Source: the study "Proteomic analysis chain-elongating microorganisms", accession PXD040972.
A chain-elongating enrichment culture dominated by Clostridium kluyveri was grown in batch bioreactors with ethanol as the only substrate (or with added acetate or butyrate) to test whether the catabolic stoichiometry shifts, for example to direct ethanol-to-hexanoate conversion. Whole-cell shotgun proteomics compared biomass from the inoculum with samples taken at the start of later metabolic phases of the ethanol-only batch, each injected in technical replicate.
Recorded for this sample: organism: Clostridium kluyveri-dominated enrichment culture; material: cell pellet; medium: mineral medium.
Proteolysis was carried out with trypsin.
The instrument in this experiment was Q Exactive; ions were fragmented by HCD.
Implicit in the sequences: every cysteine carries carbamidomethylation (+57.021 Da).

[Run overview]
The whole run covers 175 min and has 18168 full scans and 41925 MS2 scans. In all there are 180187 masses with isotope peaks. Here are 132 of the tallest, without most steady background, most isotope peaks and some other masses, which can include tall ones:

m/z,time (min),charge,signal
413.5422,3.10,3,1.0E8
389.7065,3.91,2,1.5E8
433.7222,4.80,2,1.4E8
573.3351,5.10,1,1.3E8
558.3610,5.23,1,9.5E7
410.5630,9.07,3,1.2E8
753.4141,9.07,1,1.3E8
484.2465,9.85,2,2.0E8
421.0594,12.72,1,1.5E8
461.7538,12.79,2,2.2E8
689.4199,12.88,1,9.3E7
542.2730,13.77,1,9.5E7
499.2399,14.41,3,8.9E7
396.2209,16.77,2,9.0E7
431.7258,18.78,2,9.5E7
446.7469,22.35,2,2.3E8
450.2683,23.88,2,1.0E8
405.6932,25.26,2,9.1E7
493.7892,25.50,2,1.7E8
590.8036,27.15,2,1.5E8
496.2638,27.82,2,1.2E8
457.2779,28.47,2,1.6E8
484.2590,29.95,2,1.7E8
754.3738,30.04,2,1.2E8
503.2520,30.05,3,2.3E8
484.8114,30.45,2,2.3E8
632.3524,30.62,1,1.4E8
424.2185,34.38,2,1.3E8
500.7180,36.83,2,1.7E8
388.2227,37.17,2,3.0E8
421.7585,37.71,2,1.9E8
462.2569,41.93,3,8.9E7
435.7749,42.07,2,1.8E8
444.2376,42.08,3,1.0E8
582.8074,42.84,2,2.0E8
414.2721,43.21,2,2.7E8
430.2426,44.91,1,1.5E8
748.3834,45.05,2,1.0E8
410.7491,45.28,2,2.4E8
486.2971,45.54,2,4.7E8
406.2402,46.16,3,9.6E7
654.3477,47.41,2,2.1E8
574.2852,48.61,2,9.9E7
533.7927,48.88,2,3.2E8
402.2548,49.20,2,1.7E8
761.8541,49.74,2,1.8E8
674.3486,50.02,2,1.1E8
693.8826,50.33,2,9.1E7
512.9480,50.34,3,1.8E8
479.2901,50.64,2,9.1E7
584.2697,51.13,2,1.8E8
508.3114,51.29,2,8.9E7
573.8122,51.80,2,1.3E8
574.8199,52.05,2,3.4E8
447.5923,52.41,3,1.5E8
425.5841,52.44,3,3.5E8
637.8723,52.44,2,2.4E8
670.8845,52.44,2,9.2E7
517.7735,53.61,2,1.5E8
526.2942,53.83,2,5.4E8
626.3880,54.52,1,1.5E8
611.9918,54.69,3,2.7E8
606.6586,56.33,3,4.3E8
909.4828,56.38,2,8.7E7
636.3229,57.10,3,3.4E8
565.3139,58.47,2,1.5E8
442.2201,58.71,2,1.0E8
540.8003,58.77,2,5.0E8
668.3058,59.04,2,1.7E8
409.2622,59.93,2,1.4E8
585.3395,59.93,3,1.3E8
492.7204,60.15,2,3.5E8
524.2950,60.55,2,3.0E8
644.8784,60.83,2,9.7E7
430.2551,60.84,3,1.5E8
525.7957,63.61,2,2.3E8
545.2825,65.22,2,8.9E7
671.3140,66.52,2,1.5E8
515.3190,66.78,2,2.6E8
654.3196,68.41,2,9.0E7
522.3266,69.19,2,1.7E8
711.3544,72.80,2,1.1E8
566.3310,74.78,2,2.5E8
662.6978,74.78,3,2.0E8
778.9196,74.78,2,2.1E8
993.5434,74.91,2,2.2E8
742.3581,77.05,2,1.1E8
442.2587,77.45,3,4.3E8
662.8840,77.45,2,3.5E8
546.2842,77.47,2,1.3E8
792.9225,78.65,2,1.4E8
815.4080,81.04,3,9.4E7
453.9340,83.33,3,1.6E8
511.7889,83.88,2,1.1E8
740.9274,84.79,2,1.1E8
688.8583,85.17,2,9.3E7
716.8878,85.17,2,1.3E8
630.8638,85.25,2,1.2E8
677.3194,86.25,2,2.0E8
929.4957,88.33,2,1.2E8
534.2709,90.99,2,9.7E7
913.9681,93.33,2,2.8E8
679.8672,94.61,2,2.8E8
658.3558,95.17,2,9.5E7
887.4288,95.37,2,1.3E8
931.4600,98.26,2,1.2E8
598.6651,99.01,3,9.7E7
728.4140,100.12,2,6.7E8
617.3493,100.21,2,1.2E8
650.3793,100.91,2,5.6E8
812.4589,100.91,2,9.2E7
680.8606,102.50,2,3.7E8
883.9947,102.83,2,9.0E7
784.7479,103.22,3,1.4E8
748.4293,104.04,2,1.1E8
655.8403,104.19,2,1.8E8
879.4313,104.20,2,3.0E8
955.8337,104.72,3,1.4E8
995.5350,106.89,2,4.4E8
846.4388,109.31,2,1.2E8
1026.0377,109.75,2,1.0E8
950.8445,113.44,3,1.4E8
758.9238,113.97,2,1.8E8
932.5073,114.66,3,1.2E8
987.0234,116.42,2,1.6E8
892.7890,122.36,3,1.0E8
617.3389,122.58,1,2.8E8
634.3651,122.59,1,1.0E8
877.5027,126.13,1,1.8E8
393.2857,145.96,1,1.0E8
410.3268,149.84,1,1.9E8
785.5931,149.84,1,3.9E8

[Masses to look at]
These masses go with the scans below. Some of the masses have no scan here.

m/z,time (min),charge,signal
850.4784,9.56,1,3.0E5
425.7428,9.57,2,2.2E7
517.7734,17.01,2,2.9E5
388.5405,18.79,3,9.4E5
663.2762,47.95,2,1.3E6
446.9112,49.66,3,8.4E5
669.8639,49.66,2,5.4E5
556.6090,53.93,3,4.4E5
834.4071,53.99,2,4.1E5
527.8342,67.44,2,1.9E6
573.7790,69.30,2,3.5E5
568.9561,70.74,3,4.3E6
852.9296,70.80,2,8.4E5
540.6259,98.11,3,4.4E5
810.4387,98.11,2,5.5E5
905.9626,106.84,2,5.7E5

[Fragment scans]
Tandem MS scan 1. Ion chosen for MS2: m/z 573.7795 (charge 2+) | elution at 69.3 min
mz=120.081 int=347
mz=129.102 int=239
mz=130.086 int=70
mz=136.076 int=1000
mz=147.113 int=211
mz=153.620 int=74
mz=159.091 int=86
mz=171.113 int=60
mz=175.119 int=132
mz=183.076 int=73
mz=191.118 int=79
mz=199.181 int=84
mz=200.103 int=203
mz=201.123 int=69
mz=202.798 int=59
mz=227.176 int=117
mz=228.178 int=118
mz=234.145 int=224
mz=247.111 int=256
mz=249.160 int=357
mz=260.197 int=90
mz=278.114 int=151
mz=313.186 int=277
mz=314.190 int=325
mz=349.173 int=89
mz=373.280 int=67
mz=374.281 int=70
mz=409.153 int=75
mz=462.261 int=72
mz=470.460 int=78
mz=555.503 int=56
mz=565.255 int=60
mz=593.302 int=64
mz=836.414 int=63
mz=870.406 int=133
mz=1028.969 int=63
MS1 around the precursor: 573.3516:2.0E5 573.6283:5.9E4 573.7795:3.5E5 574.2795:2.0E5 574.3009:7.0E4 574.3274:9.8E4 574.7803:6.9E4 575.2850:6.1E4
Proposed sequence: LYYNMLDSK - near certain
Ions assigned:
- 147.113: y1
- 234.145: y2
- 349.173: y3
- 462.261: y4
- 593.302: y5
- 870.406: y7
- 129.102: y1-H2O
- 130.086: y1-NH3
- 249.160: a2
- 565.255: prec-NH3²⁺
- 278.114: int. YN
- 409.153: int. YNM
- 136.076: imm(Y)

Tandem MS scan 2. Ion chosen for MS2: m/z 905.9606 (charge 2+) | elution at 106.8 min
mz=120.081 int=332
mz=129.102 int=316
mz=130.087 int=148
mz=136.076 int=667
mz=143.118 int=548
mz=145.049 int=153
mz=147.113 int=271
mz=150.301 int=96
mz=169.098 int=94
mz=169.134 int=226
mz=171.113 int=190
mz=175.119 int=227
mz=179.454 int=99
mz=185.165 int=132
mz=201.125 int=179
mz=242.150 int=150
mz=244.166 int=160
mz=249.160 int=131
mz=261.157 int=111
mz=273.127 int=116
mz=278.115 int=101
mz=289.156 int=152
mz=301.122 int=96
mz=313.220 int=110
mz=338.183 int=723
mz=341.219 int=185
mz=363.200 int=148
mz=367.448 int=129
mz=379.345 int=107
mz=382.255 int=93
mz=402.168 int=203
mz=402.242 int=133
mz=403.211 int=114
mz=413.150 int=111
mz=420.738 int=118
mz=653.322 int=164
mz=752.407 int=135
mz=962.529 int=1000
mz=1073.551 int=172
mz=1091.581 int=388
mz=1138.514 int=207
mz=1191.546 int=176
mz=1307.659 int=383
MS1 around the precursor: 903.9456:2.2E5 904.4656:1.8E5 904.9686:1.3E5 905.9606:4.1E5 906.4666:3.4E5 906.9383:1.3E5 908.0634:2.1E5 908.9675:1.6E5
Proposed sequence: GILGYSEEPLVSIDYR - near certain
Ions assigned:
- 175.119: y1
- 338.183: y2
- 653.322: y5
- 752.407: y6
- 962.529: y8
- 1091.581: y9
- 1307.659: y11
- 171.113: b2
- 341.219: b4
- 1073.551: y9-H2O
- 143.118: a2
- 201.125: int. SI
- 136.076: imm(Y)

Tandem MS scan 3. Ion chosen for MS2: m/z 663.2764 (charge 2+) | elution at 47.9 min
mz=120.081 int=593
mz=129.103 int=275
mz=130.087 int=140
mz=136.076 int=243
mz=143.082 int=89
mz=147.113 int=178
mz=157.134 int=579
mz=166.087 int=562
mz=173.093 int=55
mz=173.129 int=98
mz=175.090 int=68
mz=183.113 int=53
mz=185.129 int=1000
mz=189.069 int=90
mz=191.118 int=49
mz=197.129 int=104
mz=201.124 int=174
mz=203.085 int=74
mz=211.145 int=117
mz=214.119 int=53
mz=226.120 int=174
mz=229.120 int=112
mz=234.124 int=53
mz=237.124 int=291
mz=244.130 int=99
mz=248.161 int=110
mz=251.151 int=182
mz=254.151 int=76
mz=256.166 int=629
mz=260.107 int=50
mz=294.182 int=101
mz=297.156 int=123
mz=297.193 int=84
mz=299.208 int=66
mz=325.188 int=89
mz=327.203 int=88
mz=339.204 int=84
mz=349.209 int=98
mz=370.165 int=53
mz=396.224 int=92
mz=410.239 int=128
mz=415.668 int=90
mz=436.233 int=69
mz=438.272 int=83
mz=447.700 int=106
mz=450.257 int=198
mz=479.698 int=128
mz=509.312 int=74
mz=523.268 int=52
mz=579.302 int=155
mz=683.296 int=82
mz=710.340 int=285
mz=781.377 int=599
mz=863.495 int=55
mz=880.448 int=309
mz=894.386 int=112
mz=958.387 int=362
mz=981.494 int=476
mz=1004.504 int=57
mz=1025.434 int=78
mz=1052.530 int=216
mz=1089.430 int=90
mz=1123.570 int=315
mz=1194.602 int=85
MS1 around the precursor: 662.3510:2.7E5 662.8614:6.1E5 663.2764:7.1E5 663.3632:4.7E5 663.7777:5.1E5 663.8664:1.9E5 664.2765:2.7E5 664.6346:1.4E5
Proposed sequence: LHNASCM[Oxidation]AGMAF - near certain
Ions assigned:
- 166.087: y1
- 237.124: y2
- 251.151: b2
- 436.233: b4
- 523.268: b5
- 683.296: b6
- 415.668: b7²⁺
- 958.387: b9
- 479.698: b9²⁺
- 1089.430: b10
- 894.386: b9-CH4SO
- 1025.434: b10-CH4SO
- 260.107: int. AGM
- 120.081: imm(F)

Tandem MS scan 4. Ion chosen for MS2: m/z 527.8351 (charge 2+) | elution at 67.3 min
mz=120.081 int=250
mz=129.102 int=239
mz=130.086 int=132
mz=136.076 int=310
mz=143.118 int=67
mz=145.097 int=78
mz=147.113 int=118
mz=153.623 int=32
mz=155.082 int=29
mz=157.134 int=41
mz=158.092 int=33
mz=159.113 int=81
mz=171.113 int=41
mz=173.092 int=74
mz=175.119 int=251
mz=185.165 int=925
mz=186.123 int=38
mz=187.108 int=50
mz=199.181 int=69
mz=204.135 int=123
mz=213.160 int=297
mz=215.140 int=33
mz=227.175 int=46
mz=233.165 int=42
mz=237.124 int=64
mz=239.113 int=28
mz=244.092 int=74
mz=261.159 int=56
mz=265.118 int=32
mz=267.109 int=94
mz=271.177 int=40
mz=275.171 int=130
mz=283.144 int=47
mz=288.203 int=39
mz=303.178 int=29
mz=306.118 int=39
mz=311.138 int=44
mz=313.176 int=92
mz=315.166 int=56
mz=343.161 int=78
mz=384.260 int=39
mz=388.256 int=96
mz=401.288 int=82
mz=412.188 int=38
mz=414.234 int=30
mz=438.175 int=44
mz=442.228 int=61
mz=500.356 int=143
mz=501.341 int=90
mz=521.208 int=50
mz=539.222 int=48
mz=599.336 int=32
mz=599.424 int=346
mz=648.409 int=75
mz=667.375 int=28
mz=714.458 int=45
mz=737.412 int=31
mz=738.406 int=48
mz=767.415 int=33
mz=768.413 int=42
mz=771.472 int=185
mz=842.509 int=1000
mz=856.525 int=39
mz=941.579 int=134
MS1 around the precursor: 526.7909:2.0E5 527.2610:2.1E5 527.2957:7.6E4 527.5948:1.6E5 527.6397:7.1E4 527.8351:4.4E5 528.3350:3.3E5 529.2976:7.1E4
Proposed sequence: IVAGDVVIIR - near certain
Ions assigned:
- 175.119: y1
- 288.203: y2
- 401.288: y3
- 500.356: y4
- 599.424: y5
- 714.458: y6
- 771.472: y7
- 842.509: y8
- 941.579: y9
- 213.160: b2
- 158.092: y1-NH3
- 271.177: y2-NH3
- 384.260: y3-NH3
- 185.165: a2
- 143.118: int. VA-CO
- 171.113: int. VA
- 199.181: int. II-CO
- 227.175: int. II
- 244.092: int. AGD
- 343.161: int. VAGD

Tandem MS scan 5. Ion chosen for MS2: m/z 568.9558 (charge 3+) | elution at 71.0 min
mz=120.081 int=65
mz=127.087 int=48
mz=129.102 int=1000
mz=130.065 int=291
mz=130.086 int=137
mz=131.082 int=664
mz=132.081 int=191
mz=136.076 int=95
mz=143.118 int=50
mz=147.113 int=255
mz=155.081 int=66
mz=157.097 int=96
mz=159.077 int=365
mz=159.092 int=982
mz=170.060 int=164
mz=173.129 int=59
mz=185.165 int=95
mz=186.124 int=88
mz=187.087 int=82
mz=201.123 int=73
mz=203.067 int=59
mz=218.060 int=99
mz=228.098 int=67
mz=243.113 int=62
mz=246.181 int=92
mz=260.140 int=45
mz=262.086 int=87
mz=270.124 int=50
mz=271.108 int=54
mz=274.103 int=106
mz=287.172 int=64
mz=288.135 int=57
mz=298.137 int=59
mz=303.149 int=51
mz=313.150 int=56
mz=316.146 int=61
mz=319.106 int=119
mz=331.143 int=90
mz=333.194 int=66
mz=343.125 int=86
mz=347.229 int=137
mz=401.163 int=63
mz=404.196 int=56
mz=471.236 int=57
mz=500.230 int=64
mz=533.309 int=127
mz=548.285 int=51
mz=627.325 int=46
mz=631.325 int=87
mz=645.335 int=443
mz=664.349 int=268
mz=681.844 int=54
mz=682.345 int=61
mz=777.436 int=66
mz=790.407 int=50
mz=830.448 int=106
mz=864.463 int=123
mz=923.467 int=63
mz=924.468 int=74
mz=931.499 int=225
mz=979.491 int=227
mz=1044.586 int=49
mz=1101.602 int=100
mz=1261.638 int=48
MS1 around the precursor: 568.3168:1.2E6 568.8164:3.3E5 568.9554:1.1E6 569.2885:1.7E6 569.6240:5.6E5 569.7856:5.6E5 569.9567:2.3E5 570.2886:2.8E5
Proposed sequence: GVWTCGITGKPTNWK - near certain
Ions assigned:
- 147.113: y1
- 333.194: y2
- 548.285: y4
- 645.335: y5
- 830.448: y7
- 931.499: y8
- 1044.586: y9
- 1101.602: y10
- 1261.638: y11
- 631.325: y11²⁺
- 681.844: y12²⁺
- 157.097: b2
- 130.086: y1-NH3
- 627.325: y5-H2O
- 129.102: a2
- 131.082: int. TG-CO
- 159.077: int. TG
- 186.124: int. GK
- 218.060: int. CG
- 260.140: int. WT-CO
- 262.086: int. TC
- 270.124: int. WT-H2O
- 287.172: int. TGK
- 288.135: int. WT
- 313.150: int. PTN
- 319.106: int. TCG
- 331.143: int. CGI
- 159.092: imm(W)
- 682.345: y12²⁺ M+1

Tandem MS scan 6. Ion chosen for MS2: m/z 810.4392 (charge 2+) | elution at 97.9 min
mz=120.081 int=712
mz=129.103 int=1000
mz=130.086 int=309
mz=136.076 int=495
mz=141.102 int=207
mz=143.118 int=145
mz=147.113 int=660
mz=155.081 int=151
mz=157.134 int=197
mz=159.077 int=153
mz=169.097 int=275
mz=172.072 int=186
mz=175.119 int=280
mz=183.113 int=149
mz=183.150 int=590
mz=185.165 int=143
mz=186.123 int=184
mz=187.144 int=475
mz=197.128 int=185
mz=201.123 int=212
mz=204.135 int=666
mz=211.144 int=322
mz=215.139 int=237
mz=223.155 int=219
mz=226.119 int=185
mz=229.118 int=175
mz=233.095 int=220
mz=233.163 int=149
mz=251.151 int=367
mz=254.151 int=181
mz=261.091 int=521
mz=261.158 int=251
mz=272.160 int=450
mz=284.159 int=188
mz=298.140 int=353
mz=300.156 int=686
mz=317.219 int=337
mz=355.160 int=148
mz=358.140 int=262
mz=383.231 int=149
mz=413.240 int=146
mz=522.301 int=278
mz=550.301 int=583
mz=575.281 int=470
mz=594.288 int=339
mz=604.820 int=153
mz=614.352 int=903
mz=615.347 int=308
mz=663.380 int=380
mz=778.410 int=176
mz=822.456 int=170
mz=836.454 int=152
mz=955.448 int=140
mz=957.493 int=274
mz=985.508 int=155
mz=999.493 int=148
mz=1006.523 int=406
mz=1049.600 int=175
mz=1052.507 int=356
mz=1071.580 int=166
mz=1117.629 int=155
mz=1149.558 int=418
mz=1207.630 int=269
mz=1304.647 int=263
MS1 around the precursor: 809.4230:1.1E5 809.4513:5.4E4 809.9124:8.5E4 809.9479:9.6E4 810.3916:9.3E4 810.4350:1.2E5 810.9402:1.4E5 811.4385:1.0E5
Proposed sequence: ADIIHIDIDPAEIGK - near certain
Ions assigned:
- 147.113: y1
- 204.135: y2
- 317.219: y3
- 614.352: y6
- 957.493: y9
- 1207.630: y11
- 300.156: b3
- 413.240: b4
- 550.301: b5
- 663.380: b6
- 778.410: b7
- 1006.523: b9
- 129.103: y1-H2O
- 130.086: y1-NH3
- 186.123: y2-H2O
- 159.077: a2
- 272.160: a3
- 522.301: a5
- 298.140: int. PAE

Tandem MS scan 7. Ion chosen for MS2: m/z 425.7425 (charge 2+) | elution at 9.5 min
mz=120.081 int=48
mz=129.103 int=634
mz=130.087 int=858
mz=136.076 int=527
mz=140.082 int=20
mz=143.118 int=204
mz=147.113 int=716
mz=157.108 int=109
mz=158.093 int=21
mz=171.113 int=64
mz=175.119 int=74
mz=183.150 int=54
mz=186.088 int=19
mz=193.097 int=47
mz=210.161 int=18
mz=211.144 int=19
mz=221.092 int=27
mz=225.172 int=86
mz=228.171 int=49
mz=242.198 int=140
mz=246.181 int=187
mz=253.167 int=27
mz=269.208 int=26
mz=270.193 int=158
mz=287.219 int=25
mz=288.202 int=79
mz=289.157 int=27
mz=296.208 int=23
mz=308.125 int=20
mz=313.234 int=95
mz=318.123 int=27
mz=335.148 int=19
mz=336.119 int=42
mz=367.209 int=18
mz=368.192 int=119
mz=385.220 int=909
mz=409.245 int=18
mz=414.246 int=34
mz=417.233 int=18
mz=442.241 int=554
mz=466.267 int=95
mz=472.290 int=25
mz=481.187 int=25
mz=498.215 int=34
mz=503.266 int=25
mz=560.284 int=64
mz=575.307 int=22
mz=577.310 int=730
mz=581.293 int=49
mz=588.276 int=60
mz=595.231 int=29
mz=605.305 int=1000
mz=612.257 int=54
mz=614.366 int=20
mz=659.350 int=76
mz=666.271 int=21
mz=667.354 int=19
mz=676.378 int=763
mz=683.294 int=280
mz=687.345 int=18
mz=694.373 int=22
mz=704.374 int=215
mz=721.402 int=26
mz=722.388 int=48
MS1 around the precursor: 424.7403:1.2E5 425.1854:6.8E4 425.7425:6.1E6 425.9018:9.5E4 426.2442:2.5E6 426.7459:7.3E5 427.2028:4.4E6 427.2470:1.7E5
Proposed sequence: RIN[Deamidated]GYVK - near certain
Ions assigned:
- 147.113: y1
- 246.181: y2
- 409.245: y3
- 466.267: y4
- 581.293: y5
- 694.373: y6
- 270.193: b2
- 385.220: b3
- 442.241: b4
- 605.305: b5
- 704.374: b6
- 129.103: y1-H2O
- 130.087: y1-NH3
- 228.171: y2-H2O
- 253.167: b2-NH3
- 367.209: b3-H2O
- 368.192: b3-NH3
- 588.276: b5-NH3
- 687.345: b6-NH3
- 242.198: a2
- 414.246: a4
- 577.310: a5
- 676.378: a6
- 417.233: prec-NH3²⁺
- 193.097: int. GY-CO
- 221.092: int. GY
- 336.119: int. N[Deamidated]GY
- 136.076: imm(Y)

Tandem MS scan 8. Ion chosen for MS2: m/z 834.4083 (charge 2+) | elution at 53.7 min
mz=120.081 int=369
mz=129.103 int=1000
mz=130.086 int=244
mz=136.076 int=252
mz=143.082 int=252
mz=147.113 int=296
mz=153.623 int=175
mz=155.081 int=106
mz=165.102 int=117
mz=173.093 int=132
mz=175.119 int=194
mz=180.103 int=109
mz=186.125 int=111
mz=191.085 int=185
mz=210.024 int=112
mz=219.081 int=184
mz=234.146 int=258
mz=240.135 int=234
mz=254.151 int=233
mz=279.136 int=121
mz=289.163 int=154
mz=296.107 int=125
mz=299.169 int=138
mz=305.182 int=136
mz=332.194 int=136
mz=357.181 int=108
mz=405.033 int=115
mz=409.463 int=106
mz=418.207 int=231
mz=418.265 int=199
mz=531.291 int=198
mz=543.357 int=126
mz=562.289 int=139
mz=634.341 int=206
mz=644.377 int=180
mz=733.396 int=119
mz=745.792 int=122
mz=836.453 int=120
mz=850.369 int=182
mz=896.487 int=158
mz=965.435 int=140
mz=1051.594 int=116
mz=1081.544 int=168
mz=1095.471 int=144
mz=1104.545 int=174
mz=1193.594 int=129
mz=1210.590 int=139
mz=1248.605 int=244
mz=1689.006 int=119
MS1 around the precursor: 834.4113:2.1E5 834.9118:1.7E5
Proposed sequence: EAEKEANYVSELASK - near certain
Ions assigned:
- 147.113: y1
- 234.146: y2
- 305.182: y3
- 418.265: y4
- 634.341: y6
- 733.396: y7
- 896.487: y8
- 1081.544: y10
- 1210.590: y11
- 129.103: y1-H2O
- 130.086: y1-NH3
- 173.093: a2
- 136.076: imm(Y)

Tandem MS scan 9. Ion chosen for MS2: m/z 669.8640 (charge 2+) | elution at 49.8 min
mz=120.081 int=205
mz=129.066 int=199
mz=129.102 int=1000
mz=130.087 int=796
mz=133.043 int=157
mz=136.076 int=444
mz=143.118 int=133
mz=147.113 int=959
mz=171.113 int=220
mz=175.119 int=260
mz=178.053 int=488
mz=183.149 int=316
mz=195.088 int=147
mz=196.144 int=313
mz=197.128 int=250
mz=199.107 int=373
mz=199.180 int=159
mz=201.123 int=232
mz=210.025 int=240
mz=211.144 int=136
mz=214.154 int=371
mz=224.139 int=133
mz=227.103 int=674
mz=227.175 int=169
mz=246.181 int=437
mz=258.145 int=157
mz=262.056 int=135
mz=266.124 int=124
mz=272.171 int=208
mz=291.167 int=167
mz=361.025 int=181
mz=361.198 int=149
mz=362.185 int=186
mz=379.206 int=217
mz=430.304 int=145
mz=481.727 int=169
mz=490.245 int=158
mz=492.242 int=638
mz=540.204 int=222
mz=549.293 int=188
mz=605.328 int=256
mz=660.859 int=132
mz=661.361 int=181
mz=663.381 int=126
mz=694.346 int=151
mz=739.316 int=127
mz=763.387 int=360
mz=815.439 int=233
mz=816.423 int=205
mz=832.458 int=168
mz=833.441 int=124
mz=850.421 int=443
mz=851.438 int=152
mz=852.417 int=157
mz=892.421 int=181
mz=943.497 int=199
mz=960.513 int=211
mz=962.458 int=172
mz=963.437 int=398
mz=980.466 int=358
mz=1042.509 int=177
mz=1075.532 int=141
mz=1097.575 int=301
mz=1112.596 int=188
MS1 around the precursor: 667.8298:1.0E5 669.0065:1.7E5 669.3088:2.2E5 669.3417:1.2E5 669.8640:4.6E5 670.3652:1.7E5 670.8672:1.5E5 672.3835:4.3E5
Proposed sequence: QIHQCIEALVK - near certain
Ions assigned:
- 147.113: y1
- 246.181: y2
- 430.304: y4
- 832.458: y7
- 960.513: y8
- 1097.575: y9
- 549.293: y9²⁺
- 379.206: b3
- 980.466: b8
- 129.102: y1-H2O
- 130.087: y1-NH3
- 815.439: y7-NH3
- 943.497: y8-NH3
- 224.139: b2-H2O
- 361.198: b3-H2O
- 362.185: b3-NH3
- 490.245: b4-NH3
- 962.458: b8-H2O
- 963.437: b8-NH3
- 481.727: b8-H2O²⁺
- 1075.532: b9-H2O
- 214.154: a2
- 660.859: prec-H2O²⁺
- 661.361: prec-NH3²⁺
- 133.043: imm(C(cam))

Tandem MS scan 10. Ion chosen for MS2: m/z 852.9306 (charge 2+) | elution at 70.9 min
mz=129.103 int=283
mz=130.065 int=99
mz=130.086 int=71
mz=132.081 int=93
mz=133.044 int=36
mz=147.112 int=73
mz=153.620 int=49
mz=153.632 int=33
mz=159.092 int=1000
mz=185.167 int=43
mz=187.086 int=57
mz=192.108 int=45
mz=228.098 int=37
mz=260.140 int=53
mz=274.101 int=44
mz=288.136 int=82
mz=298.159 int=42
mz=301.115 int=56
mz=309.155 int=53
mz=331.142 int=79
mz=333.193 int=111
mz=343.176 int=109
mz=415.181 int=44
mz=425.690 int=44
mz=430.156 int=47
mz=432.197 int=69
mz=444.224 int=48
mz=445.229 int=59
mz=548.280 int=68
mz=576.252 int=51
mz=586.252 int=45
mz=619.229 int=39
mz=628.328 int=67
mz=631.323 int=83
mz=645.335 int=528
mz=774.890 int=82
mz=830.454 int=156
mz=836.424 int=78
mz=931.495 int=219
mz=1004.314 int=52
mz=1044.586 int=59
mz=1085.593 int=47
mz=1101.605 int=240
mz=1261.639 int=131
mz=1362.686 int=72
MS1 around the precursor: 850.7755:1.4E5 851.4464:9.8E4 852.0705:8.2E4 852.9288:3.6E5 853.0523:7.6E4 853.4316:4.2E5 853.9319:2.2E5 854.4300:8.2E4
Same neutral mass as scan 5, in a different charge state and at about the same time. The peaks in common include that scan's y4, y5, y7, y8, y9, y10, y11 and y11²⁺.
Proposed sequence: GVWTCGITGKPTNWK - near certain
Ions assigned:
- 147.112: y1
- 333.193: y2
- 548.280: y4
- 645.335: y5
- 830.454: y7
- 931.495: y8
- 1044.586: y9
- 1101.605: y10
- 1261.639: y11
- 631.323: y11²⁺
- 1362.686: y12
- 774.890: y13²⁺
- 343.176: b3
- 444.224: b4
- 130.086: y1-NH3
- 129.103: a2
- 260.140: int. WT-CO
- 288.136: int. WT
- 331.142: int. CGI
- 133.044: imm(C(cam))
- 159.092: imm(W)

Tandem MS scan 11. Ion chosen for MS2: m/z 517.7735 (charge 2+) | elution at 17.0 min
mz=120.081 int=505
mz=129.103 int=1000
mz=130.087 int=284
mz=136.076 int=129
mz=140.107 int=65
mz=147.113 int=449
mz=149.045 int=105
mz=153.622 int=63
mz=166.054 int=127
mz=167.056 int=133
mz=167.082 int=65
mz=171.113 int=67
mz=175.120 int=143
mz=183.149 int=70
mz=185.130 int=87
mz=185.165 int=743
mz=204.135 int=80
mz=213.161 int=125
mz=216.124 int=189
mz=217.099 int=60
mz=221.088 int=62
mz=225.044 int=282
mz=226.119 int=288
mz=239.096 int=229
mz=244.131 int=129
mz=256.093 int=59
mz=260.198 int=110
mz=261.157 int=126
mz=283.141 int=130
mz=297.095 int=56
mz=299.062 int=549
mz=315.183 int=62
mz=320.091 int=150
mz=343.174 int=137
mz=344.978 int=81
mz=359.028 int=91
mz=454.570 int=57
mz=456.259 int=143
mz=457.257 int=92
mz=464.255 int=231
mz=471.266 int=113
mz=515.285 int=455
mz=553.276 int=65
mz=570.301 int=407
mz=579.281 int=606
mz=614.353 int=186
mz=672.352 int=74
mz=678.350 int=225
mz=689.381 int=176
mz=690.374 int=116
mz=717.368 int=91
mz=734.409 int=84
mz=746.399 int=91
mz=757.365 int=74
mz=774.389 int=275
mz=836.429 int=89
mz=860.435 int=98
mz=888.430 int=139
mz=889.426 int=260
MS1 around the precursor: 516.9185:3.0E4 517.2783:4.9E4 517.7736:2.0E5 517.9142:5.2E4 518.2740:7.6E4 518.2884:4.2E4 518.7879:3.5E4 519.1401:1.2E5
Proposed sequence: RGEINFGNK - very likely
Ions assigned:
- 147.113: y1
- 261.157: y2
- 579.281: y5
- 343.174: b3
- 456.259: b4
- 570.301: b5
- 717.368: b6
- 774.389: b7
- 888.430: b8
- 129.103: y1-H2O
- 130.087: y1-NH3
- 244.131: y2-NH3
- 860.435: y8-H2O
- 553.276: b5-NH3
- 757.365: b7-NH3
- 315.183: a3
- 746.399: a7
- 120.081: imm(F)

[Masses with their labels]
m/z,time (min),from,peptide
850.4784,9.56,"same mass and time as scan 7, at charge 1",RIN[Deamidated]GYVK
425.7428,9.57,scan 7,RIN[Deamidated]GYVK
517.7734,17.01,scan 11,RGEINFGNK
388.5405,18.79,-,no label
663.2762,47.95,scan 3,LHNASCM[Oxidation]AGMAF
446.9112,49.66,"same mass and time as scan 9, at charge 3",QIHQCIEALVK
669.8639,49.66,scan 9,QIHQCIEALVK
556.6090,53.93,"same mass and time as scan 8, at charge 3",EAEKEANYVSELASK
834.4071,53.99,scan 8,EAEKEANYVSELASK
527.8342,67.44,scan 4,IVAGDVVIIR
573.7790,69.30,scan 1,LYYNMLDSK
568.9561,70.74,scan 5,GVWTCGITGKPTNWK
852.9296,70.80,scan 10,GVWTCGITGKPTNWK
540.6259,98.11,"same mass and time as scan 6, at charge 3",ADIIHIDIDPAEIGK
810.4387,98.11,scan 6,ADIIHIDIDPAEIGK
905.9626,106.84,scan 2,GILGYSEEPLVSIDYR